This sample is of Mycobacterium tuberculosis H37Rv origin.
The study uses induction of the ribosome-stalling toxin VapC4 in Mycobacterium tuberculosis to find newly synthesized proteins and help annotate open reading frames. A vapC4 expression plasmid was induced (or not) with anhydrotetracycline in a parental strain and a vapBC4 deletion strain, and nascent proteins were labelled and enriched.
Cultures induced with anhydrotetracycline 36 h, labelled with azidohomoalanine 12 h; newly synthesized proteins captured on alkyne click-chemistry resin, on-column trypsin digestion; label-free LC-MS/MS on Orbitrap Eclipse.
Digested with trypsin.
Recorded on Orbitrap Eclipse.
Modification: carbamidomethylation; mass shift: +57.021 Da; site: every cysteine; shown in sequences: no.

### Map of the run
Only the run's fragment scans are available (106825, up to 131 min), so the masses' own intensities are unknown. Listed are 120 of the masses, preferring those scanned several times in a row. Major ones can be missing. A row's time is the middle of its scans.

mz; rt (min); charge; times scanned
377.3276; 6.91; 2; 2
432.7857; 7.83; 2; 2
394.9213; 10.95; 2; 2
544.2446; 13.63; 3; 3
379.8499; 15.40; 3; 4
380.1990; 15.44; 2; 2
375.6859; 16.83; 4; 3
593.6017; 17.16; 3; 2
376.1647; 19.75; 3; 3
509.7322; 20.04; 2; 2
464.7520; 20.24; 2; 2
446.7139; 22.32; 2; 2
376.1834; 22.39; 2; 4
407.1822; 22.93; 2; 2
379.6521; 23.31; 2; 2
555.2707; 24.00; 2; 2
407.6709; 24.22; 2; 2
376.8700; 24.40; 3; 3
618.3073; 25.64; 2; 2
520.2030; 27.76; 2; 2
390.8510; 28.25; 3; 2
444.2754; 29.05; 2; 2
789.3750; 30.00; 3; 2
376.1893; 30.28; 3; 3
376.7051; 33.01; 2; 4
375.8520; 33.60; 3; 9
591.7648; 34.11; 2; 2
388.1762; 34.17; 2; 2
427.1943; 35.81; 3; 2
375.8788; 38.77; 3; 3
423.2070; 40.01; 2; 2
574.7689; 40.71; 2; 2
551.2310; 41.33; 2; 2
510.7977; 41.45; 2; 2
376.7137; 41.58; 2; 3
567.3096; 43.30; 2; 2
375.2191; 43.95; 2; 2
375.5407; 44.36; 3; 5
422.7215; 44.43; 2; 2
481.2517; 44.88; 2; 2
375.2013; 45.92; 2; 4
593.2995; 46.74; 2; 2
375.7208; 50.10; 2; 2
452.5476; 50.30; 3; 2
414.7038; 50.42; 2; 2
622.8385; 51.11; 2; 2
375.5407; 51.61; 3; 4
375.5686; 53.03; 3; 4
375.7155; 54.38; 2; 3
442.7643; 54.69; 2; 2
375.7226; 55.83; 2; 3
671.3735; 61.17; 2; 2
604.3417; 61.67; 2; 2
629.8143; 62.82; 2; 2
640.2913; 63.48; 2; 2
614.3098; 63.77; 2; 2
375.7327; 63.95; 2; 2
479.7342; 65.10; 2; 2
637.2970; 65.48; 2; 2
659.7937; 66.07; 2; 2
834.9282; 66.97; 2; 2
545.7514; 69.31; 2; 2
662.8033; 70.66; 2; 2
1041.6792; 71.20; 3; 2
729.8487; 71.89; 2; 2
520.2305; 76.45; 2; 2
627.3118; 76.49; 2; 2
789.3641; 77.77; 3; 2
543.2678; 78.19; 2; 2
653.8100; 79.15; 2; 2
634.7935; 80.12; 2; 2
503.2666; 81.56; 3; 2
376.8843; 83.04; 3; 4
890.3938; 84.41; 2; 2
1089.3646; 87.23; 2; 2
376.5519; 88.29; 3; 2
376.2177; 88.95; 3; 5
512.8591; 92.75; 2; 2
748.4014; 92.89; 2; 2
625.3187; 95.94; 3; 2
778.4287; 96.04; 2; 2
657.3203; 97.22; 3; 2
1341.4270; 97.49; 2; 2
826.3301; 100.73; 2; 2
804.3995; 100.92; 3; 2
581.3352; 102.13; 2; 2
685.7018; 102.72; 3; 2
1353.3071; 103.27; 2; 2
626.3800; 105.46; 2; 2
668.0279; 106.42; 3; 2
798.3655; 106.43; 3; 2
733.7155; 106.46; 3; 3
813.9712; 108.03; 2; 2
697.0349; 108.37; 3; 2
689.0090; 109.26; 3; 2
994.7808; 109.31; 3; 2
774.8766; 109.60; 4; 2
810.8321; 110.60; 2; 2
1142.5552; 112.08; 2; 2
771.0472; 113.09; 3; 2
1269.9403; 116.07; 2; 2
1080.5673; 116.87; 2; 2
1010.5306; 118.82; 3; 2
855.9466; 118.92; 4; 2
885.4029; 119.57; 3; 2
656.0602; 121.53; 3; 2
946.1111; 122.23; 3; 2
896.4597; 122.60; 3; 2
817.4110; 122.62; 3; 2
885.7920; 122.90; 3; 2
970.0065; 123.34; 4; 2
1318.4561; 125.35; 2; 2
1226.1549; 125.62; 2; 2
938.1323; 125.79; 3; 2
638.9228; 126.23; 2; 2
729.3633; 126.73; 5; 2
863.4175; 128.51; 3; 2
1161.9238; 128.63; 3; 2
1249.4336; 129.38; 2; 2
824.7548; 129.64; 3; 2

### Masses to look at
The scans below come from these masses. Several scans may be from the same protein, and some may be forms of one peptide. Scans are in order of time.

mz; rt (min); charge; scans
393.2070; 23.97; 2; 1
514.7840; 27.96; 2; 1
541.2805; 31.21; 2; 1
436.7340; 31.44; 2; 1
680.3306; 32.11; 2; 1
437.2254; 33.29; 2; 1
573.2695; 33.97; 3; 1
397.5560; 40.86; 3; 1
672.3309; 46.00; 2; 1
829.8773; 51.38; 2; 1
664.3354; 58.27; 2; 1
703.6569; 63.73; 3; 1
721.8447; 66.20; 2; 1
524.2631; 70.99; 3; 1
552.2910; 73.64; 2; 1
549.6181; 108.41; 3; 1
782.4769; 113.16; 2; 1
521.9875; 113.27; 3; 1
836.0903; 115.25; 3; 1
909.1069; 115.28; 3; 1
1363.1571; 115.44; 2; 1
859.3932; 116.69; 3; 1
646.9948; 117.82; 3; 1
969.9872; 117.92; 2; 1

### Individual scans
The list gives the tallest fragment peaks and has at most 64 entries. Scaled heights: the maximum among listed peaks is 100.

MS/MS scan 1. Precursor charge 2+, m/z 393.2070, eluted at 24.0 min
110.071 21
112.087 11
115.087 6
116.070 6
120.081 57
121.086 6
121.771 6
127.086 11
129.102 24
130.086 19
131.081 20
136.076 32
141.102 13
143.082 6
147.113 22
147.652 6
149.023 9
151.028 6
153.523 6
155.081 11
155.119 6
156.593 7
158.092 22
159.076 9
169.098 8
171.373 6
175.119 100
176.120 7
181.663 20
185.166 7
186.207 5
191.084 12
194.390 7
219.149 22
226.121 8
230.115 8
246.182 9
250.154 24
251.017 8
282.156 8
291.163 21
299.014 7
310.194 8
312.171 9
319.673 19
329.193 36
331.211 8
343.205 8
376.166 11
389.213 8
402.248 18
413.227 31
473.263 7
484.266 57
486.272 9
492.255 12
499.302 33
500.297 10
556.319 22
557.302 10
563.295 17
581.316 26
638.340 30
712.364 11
Candidate: FGPATHR (very likely)
Protein: Phosphatidyl-myo-inositol mannosyltransferase (pimA, P9WMZ5)
Assigned peaks: 110.071 = H immonium, 112.087 = R-NH3 immonium, 120.081 = F immonium, 121.086 = F immonium iso1, 158.092 = y1-NH3+, 175.119 = y1+, 226.121 = GPA internal, 282.156 = y5-H2O++, 291.163 = y5++, 319.673 = y6++, 413.227 = y3+, 484.266 = y4+, 581.316 = y5+, 638.340 = y6+

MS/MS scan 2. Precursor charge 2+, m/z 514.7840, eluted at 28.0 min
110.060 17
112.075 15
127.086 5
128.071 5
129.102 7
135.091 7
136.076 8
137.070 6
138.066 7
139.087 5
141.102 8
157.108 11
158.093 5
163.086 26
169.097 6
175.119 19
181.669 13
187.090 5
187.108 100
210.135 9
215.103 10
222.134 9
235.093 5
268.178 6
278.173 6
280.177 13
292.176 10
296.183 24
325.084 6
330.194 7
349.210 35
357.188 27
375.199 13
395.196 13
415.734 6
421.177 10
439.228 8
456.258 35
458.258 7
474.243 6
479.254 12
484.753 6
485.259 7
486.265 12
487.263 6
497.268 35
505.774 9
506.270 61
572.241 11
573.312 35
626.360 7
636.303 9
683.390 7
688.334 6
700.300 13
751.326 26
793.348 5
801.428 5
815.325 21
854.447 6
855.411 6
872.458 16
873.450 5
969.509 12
Candidate: RALDVAGNGR (near certain)
Protein: ESX-1 secretion system protein EccA1 (eccA1, P9WPH9)
Assigned peaks: 157.108 = y1-H2O+, 158.093 = y1-NH3+, 175.119 = y1+, 210.135 = b2-H2O+, 439.228 = b4-NH3+, 456.258 = b4+, 474.243 = y5+, 505.774 = precursor-H2O++, 506.270 = precursor-NH3++, 573.312 = y6+, 626.360 = b6+, 683.390 = b7+, 688.334 = y7+, 801.428 = y8+, 854.447 = b9+, 872.458 = y9+

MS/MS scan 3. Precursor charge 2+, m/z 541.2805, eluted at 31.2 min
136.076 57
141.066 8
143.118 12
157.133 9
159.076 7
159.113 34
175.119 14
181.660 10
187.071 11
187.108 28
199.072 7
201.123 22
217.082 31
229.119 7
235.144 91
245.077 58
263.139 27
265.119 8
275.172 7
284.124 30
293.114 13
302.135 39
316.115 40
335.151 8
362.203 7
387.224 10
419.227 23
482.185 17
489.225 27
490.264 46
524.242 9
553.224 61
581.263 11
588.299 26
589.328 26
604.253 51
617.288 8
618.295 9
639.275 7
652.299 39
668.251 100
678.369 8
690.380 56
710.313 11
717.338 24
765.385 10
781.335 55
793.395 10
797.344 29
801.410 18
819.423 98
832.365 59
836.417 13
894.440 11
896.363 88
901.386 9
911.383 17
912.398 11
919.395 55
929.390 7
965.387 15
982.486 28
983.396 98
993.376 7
Candidate: VYETVAGSGAK (near certain)
Protein: Phosphatidyl-myo-inositol mannosyltransferase (pimA, P9WMZ5)
Assigned peaks: 136.076 = Y immonium, 201.123 = y2-NH3+, 235.144 = a2+, 263.139 = b2+, 275.172 = y3+, 362.203 = y4+, 419.227 = y5+, 490.264 = y6+, 589.328 = y7+, 690.380 = y8+, 801.410 = y9-H2O+, 819.423 = y9+, 982.486 = y10+
Probable co-eluting peptide: VSDLDAM[Oxidation]CR (2+, m/z 541.73): 175.119 = y1+, 187.108 = b2+, 302.135 = b3+, 335.151 = y2+, 482.185 = y3+, 553.224 = y4+, 668.251 = y5+, 781.335 = y6+, 896.363 = y7+, 983.396 = y8+

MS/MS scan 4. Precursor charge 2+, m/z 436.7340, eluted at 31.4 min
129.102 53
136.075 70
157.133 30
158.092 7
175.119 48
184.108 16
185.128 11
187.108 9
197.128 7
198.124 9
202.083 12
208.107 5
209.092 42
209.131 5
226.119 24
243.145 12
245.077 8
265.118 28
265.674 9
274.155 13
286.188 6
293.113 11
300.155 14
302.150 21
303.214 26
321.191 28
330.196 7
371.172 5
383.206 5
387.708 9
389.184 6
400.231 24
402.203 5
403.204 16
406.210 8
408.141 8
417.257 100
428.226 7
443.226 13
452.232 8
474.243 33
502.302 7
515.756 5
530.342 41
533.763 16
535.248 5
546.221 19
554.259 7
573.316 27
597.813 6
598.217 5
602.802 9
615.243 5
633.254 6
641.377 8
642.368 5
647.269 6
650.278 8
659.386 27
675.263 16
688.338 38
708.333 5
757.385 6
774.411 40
Relative to scan 2, the neutral mass is about 156.10 Da lighter. Recurring here: that scan's y1+, y5+, y6+ and y7+. Shifted by that mass: scan 2's b4+ to 300.155 (b3+ here).
Candidate: ALDVAGNGR (near certain)
Protein: ESX-1 secretion system protein EccA1 (eccA1, P9WPH9)
Assigned peaks: 157.133 = a2+, 158.092 = y1-NH3+, 175.119 = y1+, 185.128 = b2+, 300.155 = b3+, 403.204 = y4+, 474.243 = y5+, 573.316 = y6+, 688.338 = y7+
Probable co-eluting peptide: NKYEDEINKR (3+, m/z 436.89): 243.145 = b2+, 303.214 = y2+, 406.210 = b3+, 417.257 = y3+, 530.342 = y4+, 535.248 = b4+, 650.278 = b5+, 659.386 = y5+, 774.411 = y6+

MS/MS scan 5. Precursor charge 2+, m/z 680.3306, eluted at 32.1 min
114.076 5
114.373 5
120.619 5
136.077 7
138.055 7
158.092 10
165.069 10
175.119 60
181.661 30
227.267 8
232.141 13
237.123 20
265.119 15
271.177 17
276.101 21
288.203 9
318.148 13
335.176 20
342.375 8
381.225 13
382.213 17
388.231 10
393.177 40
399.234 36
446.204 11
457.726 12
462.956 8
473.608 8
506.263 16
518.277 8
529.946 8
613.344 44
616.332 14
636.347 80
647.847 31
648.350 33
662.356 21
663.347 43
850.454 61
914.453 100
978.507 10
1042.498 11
Candidate: VAM[Oxidation]QPGM[Oxidation]PQGVGR (near certain)
Protein: Molybdopterin molybdenumtransferase 2 (moaE2, P9WJQ5)
Assigned peaks: 158.092 = y1-NH3+, 175.119 = y1+, 232.141 = y2+, 318.148 = b3+, 388.231 = y4+, 446.204 = b4+, 457.726 = y9++, 613.344 = y6+, 850.454 = y9-CH4SO+, 914.453 = y9+, 978.507 = y10-CH4SO+, 1042.498 = y10+

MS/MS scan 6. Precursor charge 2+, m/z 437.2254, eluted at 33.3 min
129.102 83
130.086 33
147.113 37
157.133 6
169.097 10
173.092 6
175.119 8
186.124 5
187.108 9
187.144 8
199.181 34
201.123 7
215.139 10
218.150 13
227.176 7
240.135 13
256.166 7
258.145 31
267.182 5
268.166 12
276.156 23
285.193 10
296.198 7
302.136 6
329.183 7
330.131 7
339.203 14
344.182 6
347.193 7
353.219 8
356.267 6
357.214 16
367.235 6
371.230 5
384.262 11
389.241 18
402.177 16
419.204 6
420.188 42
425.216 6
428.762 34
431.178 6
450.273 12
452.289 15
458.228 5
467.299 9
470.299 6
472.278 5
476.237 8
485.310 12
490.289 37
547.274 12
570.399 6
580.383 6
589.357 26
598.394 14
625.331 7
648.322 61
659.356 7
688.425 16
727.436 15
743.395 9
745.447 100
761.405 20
Candidate: no reliable match

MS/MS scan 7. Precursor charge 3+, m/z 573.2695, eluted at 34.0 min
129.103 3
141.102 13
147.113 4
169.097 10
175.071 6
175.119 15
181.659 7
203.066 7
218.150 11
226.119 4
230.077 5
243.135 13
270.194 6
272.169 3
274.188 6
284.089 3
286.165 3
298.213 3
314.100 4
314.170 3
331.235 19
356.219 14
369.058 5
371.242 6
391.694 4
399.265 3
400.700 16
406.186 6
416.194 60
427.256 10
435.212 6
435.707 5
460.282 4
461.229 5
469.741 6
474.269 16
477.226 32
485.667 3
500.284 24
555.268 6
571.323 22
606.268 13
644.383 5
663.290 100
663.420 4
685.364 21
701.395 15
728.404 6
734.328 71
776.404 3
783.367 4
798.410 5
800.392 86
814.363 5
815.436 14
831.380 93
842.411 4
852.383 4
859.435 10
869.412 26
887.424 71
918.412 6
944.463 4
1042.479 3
Candidate: RLTEANDSPAGEACAR (near certain)
Protein: ESX-1 secretion system protein EccA1 (eccA1, P9WPH9)
Assigned peaks: 141.102 = PA-CO internal, 169.097 = PA internal, 175.071 = DS-CO internal, 175.119 = y1+, 203.066 = DS internal, 226.119 = PAG internal, 230.077 = ND internal, 270.194 = b2+, 286.165 = b5++, 371.242 = b3+, 391.694 = b7-H2O++, 400.700 = b7++, 406.186 = y3+, 416.194 = y8++, 435.212 = b8-H2O++, 435.707 = b8-NH3++, 477.226 = y4+, 500.284 = b4+, 571.323 = b5+, 606.268 = y5+, 663.290 = y6+, 685.364 = b6+, 734.328 = y7+, 783.367 = b7-NH3+, 800.392 = b7+, 831.380 = y8+, 859.435 = a8+, 869.412 = b8-H2O+, 887.424 = b8+, 918.412 = y9+

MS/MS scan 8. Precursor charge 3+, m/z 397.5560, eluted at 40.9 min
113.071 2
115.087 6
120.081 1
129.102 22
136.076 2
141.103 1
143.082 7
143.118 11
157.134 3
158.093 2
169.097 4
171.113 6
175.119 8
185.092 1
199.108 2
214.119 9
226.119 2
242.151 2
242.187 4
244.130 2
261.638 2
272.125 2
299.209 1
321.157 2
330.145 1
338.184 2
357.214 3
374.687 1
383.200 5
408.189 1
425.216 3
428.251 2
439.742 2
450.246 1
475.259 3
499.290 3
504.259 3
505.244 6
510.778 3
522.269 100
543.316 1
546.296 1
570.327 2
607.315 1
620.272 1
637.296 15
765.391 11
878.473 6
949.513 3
Candidate: VAAALKDPSYR (near certain)
Protein: ESX-1 secretion system protein EccA1 (eccA1, P9WPH9)
Assigned peaks: 115.087 = AA-CO internal, 136.076 = Y immonium, 143.082 = AA internal, 143.118 = a2+, 158.093 = y1-NH3+, 171.113 = b2+, 175.119 = y1+, 185.092 = PS internal, 214.119 = AAA internal, 242.151 = b3+, 242.187 = LK internal, 244.130 = KD internal, 261.638 = y4++, 321.157 = y2-NH3+, 338.184 = y2+, 357.214 = LKD internal, 374.687 = y6-NH3++, 383.200 = y6++, 408.189 = y3-NH3+, 425.216 = y3+, 428.251 = ALKD internal, 439.742 = y7++, 475.259 = y8++, 504.259 = y4-H2O+, 505.244 = y4-NH3+, 510.778 = y9++, 522.269 = y4+, 546.296 = y10++, 620.272 = y5-NH3+, 637.296 = y5+, 765.391 = y6+, 878.473 = y7+, 949.513 = y8+

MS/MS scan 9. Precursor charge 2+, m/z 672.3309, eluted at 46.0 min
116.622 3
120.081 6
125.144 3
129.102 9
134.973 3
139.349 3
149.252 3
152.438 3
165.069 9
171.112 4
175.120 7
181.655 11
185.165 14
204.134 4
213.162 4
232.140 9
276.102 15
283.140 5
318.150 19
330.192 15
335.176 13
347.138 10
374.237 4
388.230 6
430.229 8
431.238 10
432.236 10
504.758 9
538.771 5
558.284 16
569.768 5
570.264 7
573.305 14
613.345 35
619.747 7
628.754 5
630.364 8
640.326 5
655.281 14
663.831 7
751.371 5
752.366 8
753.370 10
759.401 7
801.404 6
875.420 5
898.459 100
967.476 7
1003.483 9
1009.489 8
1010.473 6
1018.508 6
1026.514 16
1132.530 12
Relative to scan 5, this peptide measures about 16.00 Da lighter. The peaks in common include that scan's b3+, y1+, y2+, y4+ and y6+. Shifted by that mass: that scan's y9+ to 898.459, y10+ to 1026.514.
Candidate: VAM[Oxidation]QPGMPQGVGR (near certain)
Protein: Molybdopterin molybdenumtransferase 2 (moaE2, P9WJQ5)
Assigned peaks: 171.112 = b2+, 175.120 = y1+, 232.140 = y2+, 283.140 = QPG internal, 318.150 = b3+, 347.138 = AM[Oxidation]Q internal, 388.230 = y4+, 613.345 = y6+, 663.831 = precursor-NH3++, 801.404 = y8+, 898.459 = y9+, 1009.489 = y10-NH3+, 1026.514 = y10+

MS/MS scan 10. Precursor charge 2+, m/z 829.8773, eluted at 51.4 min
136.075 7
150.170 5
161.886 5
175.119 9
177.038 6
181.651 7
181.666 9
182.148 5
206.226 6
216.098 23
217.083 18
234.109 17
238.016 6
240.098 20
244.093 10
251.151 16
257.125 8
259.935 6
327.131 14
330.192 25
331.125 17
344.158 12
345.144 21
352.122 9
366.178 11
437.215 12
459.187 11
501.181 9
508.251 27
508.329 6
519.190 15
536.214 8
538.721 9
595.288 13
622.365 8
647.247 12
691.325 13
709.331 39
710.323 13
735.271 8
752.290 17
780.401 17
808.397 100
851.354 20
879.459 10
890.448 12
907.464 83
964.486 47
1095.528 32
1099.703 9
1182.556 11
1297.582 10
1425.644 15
Candidate: LHDAASNVVGMSDQQS (near certain)
Protein: Antitoxin Rv0909 (Rv0909, P9WJ07)
Assigned peaks: 216.098 = y2-H2O+, 217.083 = y2-NH3+, 234.109 = y2+, 244.093 = DQ internal, 251.151 = b2+, 257.125 = QQ internal, 331.125 = SDQ internal, 344.158 = y3-H2O+, 345.144 = y3-NH3+, 366.178 = b3+, 437.215 = b4+, 459.187 = y4-H2O+, 508.251 = b5+, 595.288 = b6+, 709.331 = b7+, 752.290 = y7+, 780.401 = a8+, 808.397 = b8+, 851.354 = y8+, 907.464 = b9+, 964.486 = b10+, 1095.528 = b11+, 1182.556 = b12+, 1297.582 = b13+, 1425.644 = b14+

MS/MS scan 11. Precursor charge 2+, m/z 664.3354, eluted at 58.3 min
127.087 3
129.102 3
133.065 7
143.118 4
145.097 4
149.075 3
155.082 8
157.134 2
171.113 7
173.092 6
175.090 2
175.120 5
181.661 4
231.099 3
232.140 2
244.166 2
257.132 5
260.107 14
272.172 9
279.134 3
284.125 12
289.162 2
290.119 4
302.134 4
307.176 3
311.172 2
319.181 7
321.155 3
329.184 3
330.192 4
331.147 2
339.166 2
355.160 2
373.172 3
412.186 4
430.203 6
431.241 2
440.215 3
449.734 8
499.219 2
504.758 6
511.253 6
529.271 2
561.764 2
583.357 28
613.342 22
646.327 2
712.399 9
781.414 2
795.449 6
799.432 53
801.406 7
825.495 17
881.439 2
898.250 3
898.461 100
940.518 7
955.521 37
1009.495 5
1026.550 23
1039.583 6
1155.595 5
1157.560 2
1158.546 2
Relative to scan 9, this peptide measures about 15.99 Da lighter. The peaks in common include that scan's b2+, y1+, y2+, y6+, y8+ and y9+.
Candidate: VAMQPGMPQGVGR (near certain)
Protein: Molybdopterin molybdenumtransferase 2 (moaE2, P9WJQ5)
Assigned peaks: 143.118 = a2+, 171.113 = b2+, 175.120 = y1+, 232.140 = y2+, 307.176 = y6++, 331.147 = AMQ internal, 449.734 = y9++, 613.342 = y6+, 801.406 = y8+, 881.439 = y9-NH3+, 898.461 = y9+, 1009.495 = y10-NH3+, 1157.560 = y11+
Probable co-eluting peptide: ATEAGVSEPTLPR (2+, m/z 664.35): 173.092 = b2+, 272.172 = y2+, 302.134 = b3+, 373.172 = b4+, 583.357 = y5+, 712.399 = y6+, 799.432 = y7+, 955.521 = y9+

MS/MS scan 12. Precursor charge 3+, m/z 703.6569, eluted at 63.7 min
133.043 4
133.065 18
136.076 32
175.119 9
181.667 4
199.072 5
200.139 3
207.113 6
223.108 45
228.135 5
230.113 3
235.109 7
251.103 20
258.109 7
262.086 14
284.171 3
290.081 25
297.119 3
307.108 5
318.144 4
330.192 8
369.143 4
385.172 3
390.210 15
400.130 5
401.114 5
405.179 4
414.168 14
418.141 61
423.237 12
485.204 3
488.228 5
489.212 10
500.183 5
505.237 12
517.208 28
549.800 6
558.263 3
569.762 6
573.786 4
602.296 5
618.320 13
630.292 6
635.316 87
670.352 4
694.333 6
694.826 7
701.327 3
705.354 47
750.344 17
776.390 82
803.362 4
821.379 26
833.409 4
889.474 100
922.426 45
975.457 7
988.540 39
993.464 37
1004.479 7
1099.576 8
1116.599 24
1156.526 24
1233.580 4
Candidate: AGEFVDEQTQGNYSDAIHK (very likely)
Protein: Antitoxin Rv0909 (Rv0909, P9WJ07)
Assigned peaks: 136.076 = Y immonium, 230.113 = a3+, 258.109 = b3+, 284.171 = y2+, 405.179 = b4+, 558.263 = y10-NH3++, 670.352 = y6+, 803.362 = y14++, 833.409 = y7+, 1004.479 = y9+, 1233.580 = y11+
Probable co-eluting peptide: CEQVLASIDTNR (2+, m/z 703.34): 175.119 = y1+, 290.081 = b2+, 390.210 = y3+, 418.141 = b3+, 505.237 = y4+, 517.208 = b4+, 618.320 = y5+, 630.292 = b5+, 701.327 = b6+, 705.354 = y6+, 776.390 = y7+, 889.474 = y8+, 988.540 = y9+, 1116.599 = y10+

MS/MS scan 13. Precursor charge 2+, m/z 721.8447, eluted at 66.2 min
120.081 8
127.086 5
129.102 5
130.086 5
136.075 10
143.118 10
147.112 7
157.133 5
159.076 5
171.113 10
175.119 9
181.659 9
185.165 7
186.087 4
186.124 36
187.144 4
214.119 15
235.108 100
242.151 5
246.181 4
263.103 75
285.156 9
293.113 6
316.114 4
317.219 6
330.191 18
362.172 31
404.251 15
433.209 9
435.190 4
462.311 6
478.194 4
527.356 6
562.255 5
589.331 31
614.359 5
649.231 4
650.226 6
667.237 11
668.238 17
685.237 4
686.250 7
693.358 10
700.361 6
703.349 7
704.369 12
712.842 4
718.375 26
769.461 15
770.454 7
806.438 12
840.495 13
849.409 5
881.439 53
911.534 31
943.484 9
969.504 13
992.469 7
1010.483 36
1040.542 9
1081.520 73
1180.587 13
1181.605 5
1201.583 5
Candidate: DFVAEYEGQSAVK (near certain)
Protein: ESX-1 secretion system protein EccA1 (eccA1, P9WPH9)
Assigned peaks: 120.081 = F immonium, 129.102 = y1-H2O+, 130.086 = y1-NH3+, 136.075 = Y immonium, 143.118 = VA-CO internal, 147.112 = y1+, 159.076 = SA internal, 171.113 = VA internal, 186.087 = GQ internal, 235.108 = a2+, 246.181 = y2+, 263.103 = b2+, 293.113 = EY internal, 317.219 = y3+, 362.172 = b3+, 404.251 = y4+, 433.209 = b4+, 478.194 = YEGQ internal, 562.255 = b5+, 589.331 = y6+, 700.361 = y7-H2O+, 712.842 = precursor-H2O++, 718.375 = y7+, 881.439 = y8+, 992.469 = y9-H2O+, 1010.483 = y9+, 1081.520 = y10+, 1180.587 = y11+

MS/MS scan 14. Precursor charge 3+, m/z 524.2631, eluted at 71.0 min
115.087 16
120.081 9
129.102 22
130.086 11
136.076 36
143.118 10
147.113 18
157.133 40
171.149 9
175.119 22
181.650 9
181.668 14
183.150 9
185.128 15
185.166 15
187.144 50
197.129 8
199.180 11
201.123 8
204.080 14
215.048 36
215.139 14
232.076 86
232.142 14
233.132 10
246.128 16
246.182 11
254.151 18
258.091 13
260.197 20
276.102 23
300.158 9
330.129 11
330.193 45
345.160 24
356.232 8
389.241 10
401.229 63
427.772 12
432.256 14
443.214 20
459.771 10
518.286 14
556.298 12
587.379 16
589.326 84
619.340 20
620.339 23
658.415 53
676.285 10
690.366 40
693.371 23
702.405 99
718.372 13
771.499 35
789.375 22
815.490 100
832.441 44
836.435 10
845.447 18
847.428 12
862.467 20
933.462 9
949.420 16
Compared with scan 13, the neutral mass is about 128.09 Da heavier. Recurring here: that scan's y1+, y2+, y6+ and y7+.
Candidate: KDFVAEYEGQSAVK (very likely)
Protein: ESX-1 secretion system protein EccA1 (eccA1, P9WPH9)
Assigned peaks: 120.081 = F immonium, 129.102 = y1-H2O+, 130.086 = y1-NH3+, 136.076 = Y immonium, 147.113 = y1+, 246.182 = y2+, 589.326 = y6+, 718.372 = y7+
Probable co-eluting peptide: ACIIAEELK (2+, m/z 523.78): 232.076 = b2+, 260.197 = y2+, 345.160 = b3+, 389.241 = y3+, 702.405 = y6+, 815.490 = y7+

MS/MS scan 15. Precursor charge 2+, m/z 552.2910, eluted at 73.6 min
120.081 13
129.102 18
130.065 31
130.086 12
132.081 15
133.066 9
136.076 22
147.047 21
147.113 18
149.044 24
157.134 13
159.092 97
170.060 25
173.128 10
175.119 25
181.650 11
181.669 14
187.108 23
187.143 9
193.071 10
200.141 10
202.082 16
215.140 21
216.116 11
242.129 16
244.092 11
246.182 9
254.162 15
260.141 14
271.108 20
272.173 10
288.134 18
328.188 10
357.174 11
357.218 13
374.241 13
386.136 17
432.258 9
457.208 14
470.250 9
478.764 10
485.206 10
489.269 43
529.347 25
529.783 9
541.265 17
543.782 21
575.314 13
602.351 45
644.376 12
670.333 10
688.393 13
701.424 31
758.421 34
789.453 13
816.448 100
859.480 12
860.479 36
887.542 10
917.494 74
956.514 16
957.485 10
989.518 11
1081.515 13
Candidate: WTDVIDQVK (near certain)
Protein: ESX-1 secretion system protein EccA1 (eccA1, P9WPH9)
Assigned peaks: 129.102 = y1-H2O+, 130.086 = y1-NH3+, 147.113 = y1+, 159.092 = W immonium, 244.092 = DQ internal, 246.182 = y2+, 260.141 = a2+, 288.134 = b2+, 328.188 = DVI internal, 357.218 = y3-NH3+, 374.241 = y3+, 489.269 = y4+, 543.782 = precursor-NH3++, 602.351 = y5+, 701.424 = y6+, 816.448 = y7+, 917.494 = y8+
Probable co-eluting peptide: NSDLGVNPTNDGALIR (3+, m/z 552.62): 175.119 = y1+, 202.082 = b2+, 529.347 = y5+, 644.376 = y6+, 758.421 = y7+, 956.514 = y9+

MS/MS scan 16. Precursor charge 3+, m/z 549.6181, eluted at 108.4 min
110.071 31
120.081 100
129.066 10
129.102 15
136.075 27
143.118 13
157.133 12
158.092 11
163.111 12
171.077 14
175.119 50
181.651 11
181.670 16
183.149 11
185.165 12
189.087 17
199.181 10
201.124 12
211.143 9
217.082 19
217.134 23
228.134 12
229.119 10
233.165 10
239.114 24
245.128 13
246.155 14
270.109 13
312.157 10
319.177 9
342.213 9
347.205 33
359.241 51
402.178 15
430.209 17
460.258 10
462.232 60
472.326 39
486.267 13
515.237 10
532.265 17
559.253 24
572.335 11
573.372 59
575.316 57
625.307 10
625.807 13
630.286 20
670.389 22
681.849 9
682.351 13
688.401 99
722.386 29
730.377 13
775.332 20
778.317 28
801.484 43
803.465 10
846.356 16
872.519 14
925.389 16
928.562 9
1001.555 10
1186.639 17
Candidate: TDPFGQEALDTLLAR (near certain)
Protein: ESX-1 secretion system protein EccA1 (eccA1, P9WPH9)
Assigned peaks: 120.081 = F immonium, 158.092 = y1-NH3+, 175.119 = y1+, 189.087 = a2+, 201.124 = LD-CO internal, 217.082 = b2+, 217.134 = PF-CO internal, 229.119 = LD internal, 245.128 = PF internal, 246.155 = y2+, 342.213 = y3-NH3+, 359.241 = y3+, 430.209 = PFGQ internal, 472.326 = y4+, 559.253 = PFGQE internal, 573.372 = y5+, 630.286 = PFGQEA internal, 670.389 = y6-H2O+, 688.401 = y6+, 775.332 = b7+, 801.484 = y7+, 846.356 = b8+, 872.519 = y8+, 1001.555 = y9+, 1186.639 = y11+

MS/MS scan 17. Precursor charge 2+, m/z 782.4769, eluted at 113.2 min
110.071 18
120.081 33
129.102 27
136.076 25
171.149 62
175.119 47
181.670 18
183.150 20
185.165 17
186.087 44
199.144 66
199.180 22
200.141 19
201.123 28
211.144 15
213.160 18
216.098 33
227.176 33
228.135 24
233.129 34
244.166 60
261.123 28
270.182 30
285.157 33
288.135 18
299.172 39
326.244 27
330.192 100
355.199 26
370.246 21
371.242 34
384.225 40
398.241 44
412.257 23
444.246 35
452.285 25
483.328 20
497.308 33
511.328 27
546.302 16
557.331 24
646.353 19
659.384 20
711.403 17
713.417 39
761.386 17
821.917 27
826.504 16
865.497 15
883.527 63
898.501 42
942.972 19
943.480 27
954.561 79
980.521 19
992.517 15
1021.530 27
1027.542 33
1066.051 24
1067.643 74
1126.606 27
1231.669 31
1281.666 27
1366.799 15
Candidate: VVANILAGLGVIAEPK (near certain)
Protein: ESX-1 secretion system protein EccA1 (eccA1, P9WPH9)
Assigned peaks: 129.102 = y1-H2O+, 171.149 = a2+, 199.144 = b2+, 228.135 = GLG internal, 244.166 = y2+, 270.182 = b3+, 285.157 = VAN internal, 299.172 = ANI internal, 355.199 = y3-H2O+, 384.225 = b4+, 398.241 = VANI internal, 412.257 = ANIL internal, 444.246 = y4+, 497.308 = b5+, 557.331 = y5+, 713.417 = y7+, 826.504 = y8+, 883.527 = y9+, 954.561 = y10+, 1067.643 = y11+

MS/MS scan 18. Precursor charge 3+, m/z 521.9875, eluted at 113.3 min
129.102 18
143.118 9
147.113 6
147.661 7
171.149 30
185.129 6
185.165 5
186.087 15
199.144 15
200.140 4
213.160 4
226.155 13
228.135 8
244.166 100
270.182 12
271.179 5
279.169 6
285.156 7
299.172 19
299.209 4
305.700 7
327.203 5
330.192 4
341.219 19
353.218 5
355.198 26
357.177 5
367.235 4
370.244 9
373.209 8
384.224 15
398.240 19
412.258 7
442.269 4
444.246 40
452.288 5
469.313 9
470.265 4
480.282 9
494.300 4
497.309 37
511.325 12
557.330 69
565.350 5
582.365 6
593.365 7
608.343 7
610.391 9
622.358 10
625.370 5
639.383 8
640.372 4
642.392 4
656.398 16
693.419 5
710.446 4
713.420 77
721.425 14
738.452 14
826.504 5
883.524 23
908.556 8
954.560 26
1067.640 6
Same neutral mass as scan 17, at another charge and at about the same time. The peaks in common include scan 17's y2+, y4+, y5+, y7+, y8+, y9+, y10+ and y11+.
Candidate: VVANILAGLGVIAEPK (near certain)
Protein: ESX-1 secretion system protein EccA1 (eccA1, P9WPH9)
Assigned peaks: 129.102 = y1-H2O+, 147.113 = y1+, 171.149 = a2+, 185.129 = LA internal, 185.165 = VI-CO internal, 186.087 = AN internal, 199.144 = b2+, 200.140 = NI-CO internal, 213.160 = VI internal, 226.155 = y2-H2O+, 228.135 = NI internal, 244.166 = y2+, 270.182 = b3+, 279.169 = y5++, 285.156 = VAN internal, 299.172 = ANI internal, 327.203 = GLGV internal, 341.219 = NIL internal, 355.198 = y3-H2O+, 373.209 = y3+, 384.224 = b4+, 398.240 = VANI internal, 412.258 = ANIL internal, 442.269 = y9++, 444.246 = y4+, 469.313 = a5+, 480.282 = b5-NH3+, 497.309 = b5+, 557.330 = y5+, 593.365 = b6-NH3+, 610.391 = b6+, 656.398 = y6+, 713.420 = y7+, 721.425 = b8-NH3+, 738.452 = b8+, 826.504 = y8+, 883.524 = y9+, 908.556 = b10+, 954.560 = y10+, 1067.640 = y11+

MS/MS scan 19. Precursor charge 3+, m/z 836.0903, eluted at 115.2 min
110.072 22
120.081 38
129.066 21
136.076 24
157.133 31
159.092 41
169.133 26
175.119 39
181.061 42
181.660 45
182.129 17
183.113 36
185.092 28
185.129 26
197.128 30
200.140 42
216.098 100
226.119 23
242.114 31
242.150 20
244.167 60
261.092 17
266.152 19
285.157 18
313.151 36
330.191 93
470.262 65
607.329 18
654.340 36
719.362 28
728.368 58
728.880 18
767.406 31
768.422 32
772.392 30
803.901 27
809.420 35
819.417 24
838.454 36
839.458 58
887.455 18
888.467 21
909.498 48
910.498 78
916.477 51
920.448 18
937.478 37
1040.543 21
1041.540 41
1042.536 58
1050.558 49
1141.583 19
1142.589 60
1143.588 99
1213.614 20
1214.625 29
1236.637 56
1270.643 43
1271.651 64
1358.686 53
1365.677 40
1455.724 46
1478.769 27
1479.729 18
Candidate: SQGNESAAVALLEWLQTTHPEPK (very likely)
Protein: ESX-1 secretion system protein EccA1 (eccA1, P9WPH9)
Assigned peaks: 110.072 = H immonium, 159.092 = W immonium, 216.098 = b2+, 242.150 = AAV internal, 244.167 = y2+, 470.262 = y4+, 607.329 = y5+, 809.420 = y7+, 920.448 = y8-NH3+, 937.478 = y8+, 1050.558 = y9+, 1141.583 = b12+, 1236.637 = y10+, 1270.643 = b13+, 1271.651 = b13+ iso1, 1365.677 = y11+, 1478.769 = y12+
Probable co-eluting peptide: TNPSGATMAALANFFR (2+, m/z 834.91): 175.119 = y1+, 313.151 = b3+, 654.340 = y5+, 838.454 = y7+, 909.498 = y8+, 1040.543 = y9+

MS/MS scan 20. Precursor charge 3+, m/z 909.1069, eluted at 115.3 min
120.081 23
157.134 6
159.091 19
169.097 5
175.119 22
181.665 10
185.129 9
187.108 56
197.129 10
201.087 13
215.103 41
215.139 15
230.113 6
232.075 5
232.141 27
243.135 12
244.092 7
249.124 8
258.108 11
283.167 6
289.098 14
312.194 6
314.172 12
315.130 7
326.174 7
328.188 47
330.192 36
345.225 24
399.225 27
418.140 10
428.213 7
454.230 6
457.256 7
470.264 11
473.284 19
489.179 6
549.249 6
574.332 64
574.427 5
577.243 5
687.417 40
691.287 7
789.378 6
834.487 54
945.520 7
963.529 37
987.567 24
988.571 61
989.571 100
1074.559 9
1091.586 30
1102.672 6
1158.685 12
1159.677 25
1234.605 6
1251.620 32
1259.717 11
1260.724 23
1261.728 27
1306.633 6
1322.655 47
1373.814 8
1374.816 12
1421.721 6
Candidate: DVLAAGDFWGGAGSVACQEFITQLGR (near certain)
Protein: ESAT-6-like protein EsxN (esxN, P9WNJ3) (or a close relative)
Assigned peaks: 120.081 = F immonium, 157.134 = LA-CO internal, 159.091 = W immonium, 175.119 = y1+, 185.129 = LA internal, 187.108 = a2+, 197.129 = IT-H2O internal, 215.103 = b2+, 215.139 = IT internal, 230.113 = TQ internal, 232.075 = AC internal, 232.141 = y2+, 244.092 = AGD internal, 258.108 = QE internal, 289.098 = CQ internal, 315.130 = AAGD internal, 328.188 = b3+, 345.225 = y3+, 399.225 = b4+, 418.140 = CQE internal, 470.264 = b5+, 473.284 = y4+, 489.179 = ACQE internal, 574.332 = y5+, 687.417 = y6+, 789.378 = b8+, 834.487 = y7+, 945.520 = y8-H2O+, 963.529 = y8+, 1074.559 = y9-NH3+, 1091.586 = y9+, 1251.620 = y10+, 1322.655 = y11+, 1421.721 = y12+

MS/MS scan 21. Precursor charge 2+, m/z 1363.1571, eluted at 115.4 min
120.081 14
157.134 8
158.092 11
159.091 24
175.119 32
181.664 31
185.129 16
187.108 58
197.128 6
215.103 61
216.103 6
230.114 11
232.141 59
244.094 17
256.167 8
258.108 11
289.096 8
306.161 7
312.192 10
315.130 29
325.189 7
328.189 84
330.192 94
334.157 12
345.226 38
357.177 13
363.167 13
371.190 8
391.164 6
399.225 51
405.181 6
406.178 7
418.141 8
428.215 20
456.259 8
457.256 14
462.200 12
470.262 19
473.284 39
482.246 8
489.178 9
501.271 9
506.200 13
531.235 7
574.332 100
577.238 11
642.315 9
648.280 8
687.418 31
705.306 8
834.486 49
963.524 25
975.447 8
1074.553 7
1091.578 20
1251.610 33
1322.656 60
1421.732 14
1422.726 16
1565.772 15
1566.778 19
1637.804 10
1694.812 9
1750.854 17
The same neutral mass as scan 20, at another charge and at about the same time. Shared peaks include scan 20's y5+, y6+, y7+, y8+, y9+, y10+, y11+ and y12+.
Candidate: DVLAAGDFWGGAGSVACQEFITQLGR (near certain)
Protein: ESAT-6-like protein EsxN (esxN, P9WNJ3) (or a close relative)
Assigned peaks: 120.081 = F immonium, 157.134 = LA-CO internal, 158.092 = y1-NH3+, 159.091 = W immonium, 175.119 = y1+, 185.129 = LA internal, 187.108 = a2+, 215.103 = b2+, 230.114 = TQ internal, 232.141 = y2+, 244.094 = AGD internal, 256.167 = LAA internal, 258.108 = QE internal, 289.096 = CQ internal, 306.161 = FW-CO internal, 315.130 = AAGD internal, 328.189 = b3+, 334.157 = FW internal, 345.226 = y3+, 391.164 = AGDF internal, 399.225 = b4+, 418.141 = CQE internal, 456.259 = y4-NH3+, 470.262 = b5+, 473.284 = y4+, 489.178 = ACQE internal, 574.332 = y5+, 642.315 = b7+, 687.418 = y6+, 834.486 = y7+, 963.524 = y8+, 1074.553 = y9-NH3+, 1091.578 = y9+, 1251.610 = y10+, 1322.656 = y11+, 1421.732 = y12+, 1422.726 = y12+ iso1, 1565.772 = y14+, 1566.778 = y14+ iso1, 1750.854 = y17+

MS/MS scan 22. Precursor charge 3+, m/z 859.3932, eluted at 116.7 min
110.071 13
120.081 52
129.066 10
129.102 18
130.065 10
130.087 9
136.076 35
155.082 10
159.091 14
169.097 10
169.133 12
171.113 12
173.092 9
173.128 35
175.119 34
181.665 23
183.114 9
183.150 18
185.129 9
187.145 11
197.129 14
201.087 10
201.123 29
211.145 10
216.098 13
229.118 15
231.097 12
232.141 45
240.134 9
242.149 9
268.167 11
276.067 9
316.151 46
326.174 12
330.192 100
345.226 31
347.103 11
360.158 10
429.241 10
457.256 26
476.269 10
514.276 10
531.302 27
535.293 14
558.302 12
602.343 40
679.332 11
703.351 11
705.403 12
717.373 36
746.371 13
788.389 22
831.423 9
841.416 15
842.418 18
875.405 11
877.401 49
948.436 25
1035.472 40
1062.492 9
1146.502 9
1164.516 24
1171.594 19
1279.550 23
Candidate: SLDLFTEITNYDESACDAWIGR (near certain)
Protein: ESX-1 secretion system protein EccA1 (eccA1, P9WPH9)
Assigned peaks: 120.081 = F immonium, 136.076 = Y immonium, 159.091 = W immonium, 171.113 = IG internal, 173.128 = a2+, 175.119 = y1+, 183.114 = b2-H2O+, 201.123 = b2+, 216.098 = TN internal, 229.118 = LD internal, 231.097 = TE internal, 232.141 = y2+, 276.067 = CD internal, 316.151 = b3+, 345.226 = y3+, 347.103 = ACD internal, 429.241 = b4+, 514.276 = y4-NH3+, 531.302 = y4+, 558.302 = b5-H2O+, 602.343 = y5+, 717.373 = y6+, 788.389 = b7-H2O+, 877.401 = y7+, 948.436 = y8+, 1035.472 = y9+, 1146.502 = y10-H2O+, 1164.516 = y10+, 1279.550 = y11+

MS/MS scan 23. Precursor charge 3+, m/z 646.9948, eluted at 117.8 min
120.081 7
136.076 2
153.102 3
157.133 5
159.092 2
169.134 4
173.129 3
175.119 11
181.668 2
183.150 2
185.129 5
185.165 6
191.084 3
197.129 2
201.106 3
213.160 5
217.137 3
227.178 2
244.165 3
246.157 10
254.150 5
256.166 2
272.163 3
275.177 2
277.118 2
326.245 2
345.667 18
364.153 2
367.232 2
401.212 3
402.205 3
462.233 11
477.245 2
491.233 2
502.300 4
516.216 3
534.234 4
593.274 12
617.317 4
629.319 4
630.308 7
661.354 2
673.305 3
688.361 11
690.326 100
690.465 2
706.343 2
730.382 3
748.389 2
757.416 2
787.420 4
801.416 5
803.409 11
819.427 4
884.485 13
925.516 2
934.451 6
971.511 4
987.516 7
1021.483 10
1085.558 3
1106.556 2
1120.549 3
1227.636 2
Candidate: LASLFESAVSMLPMSEAR (near certain)
Protein: ESX-1 secretion system protein EccA1 (eccA1, P9WPH9)
Assigned peaks: 120.081 = F immonium, 157.133 = a2+, 175.119 = y1+, 185.129 = b2+, 244.165 = a3+, 246.157 = y2+, 254.150 = b3-H2O+, 272.163 = b3+, 277.118 = FE internal, 345.667 = y6++, 364.153 = FES internal, 367.232 = b4-H2O+, 402.205 = y7++, 462.233 = y4+, 516.216 = PMSEA internal, 593.274 = y5+, 661.354 = b6+, 673.305 = y6-NH3+, 690.326 = y6+, 730.382 = b7-H2O+, 748.389 = b7+, 801.416 = b8-H2O+, 803.409 = y7+, 819.427 = b8+, 934.451 = y8+, 987.516 = b10-H2O+, 1021.483 = y9+, 1120.549 = y10+
Probable co-eluting peptide: VLLMAALAANSPVADVIDR (3+, m/z 647.03): 213.160 = b2+, 326.245 = b3+, 502.300 = y4+, 688.361 = y6+, 884.485 = y8+, 1085.558 = y10+, 1227.636 = y12+

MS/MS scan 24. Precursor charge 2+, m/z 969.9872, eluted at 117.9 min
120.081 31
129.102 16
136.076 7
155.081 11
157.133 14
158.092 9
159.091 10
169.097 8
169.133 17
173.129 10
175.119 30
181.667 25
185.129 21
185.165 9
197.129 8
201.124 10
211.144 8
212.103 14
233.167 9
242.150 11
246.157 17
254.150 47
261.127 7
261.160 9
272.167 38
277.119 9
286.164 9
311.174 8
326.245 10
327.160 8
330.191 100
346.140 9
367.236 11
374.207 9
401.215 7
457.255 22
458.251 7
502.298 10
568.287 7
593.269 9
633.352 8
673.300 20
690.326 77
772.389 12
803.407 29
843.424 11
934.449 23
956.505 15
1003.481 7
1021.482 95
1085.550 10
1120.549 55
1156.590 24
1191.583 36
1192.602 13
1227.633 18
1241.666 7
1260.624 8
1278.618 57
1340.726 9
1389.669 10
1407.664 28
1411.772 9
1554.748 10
The same neutral mass as scan 23, at another charge and at about the same time. Recurring here: that scan's y1+, y2+, y5+, y6+, y7+, y8+, y9+ and y10+.
Candidate: LASLFESAVSMLPMSEAR (near certain)
Protein: ESX-1 secretion system protein EccA1 (eccA1, P9WPH9)
Assigned peaks: 120.081 = F immonium, 157.133 = a2+, 158.092 = y1-NH3+, 173.129 = SL-CO internal, 175.119 = y1+, 185.129 = b2+, 201.124 = SL internal, 211.144 = LP internal, 233.167 = LF-CO internal, 246.157 = y2+, 254.150 = b3-H2O+, 261.160 = LF internal, 277.119 = FE internal, 367.236 = b4-H2O+, 593.269 = y5+, 673.300 = y6-NH3+, 690.326 = y6+, 803.407 = y7+, 934.449 = y8+, 1021.482 = y9+, 1120.549 = y10+, 1191.583 = y11+, 1278.618 = y12+, 1407.664 = y13+

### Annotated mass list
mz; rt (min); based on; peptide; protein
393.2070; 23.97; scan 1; FGPATHR; pimA
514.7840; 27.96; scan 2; RALDVAGNGR; eccA1
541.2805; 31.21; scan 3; VYETVAGSGAK; pimA
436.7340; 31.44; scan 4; ALDVAGNGR; eccA1
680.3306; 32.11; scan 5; VAM[Oxidation]QPGM[Oxidation]PQGVGR; moaE2
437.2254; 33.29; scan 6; no label; -
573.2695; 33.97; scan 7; RLTEANDSPAGEACAR; eccA1
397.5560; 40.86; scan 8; VAAALKDPSYR; eccA1
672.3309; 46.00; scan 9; VAM[Oxidation]QPGMPQGVGR; moaE2
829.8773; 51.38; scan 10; LHDAASNVVGMSDQQS; Rv0909
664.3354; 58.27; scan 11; VAMQPGMPQGVGR; moaE2
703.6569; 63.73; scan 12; AGEFVDEQTQGNYSDAIHK; Rv0909
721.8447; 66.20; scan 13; DFVAEYEGQSAVK; eccA1
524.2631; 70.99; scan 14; KDFVAEYEGQSAVK; eccA1
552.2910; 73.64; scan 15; WTDVIDQVK; eccA1
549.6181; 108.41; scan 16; TDPFGQEALDTLLAR; eccA1
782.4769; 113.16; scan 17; VVANILAGLGVIAEPK; eccA1
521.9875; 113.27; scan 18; VVANILAGLGVIAEPK; eccA1
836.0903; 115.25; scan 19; SQGNESAAVALLEWLQTTHPEPK; eccA1
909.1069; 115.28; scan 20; DVLAAGDFWGGAGSVACQEFITQLGR; esxN (or a close relative)
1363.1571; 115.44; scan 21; DVLAAGDFWGGAGSVACQEFITQLGR; esxN (or a close relative)
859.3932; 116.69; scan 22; SLDLFTEITNYDESACDAWIGR; eccA1
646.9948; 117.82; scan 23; LASLFESAVSMLPMSEAR; eccA1
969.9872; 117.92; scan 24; LASLFESAVSMLPMSEAR; eccA1

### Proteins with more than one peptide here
- Scans 1 and 3: 2 peptides of Phosphatidyl-myo-inositol mannosyltransferase (pimA, P9WMZ5). These scans cover residues 71-77 and 363-373 of its 378 residues.
- Scans 2, 4, 7, 8, 13, 14, 15, 16, 17, 18, 19, 22, 23 and 24: 12 peptides of ESX-1 secretion system protein EccA1 (eccA1, P9WPH9). These scans cover residues 5-44, 149-157, 191-206, 218-251, 346-361, 368-381, 410-424 and 510-519 of its 573 residues.
- Scans 10 and 12: 2 peptides of Antitoxin Rv0909 (Rv0909, P9WJ07). These scans cover residues 25-59 of its 59 residues.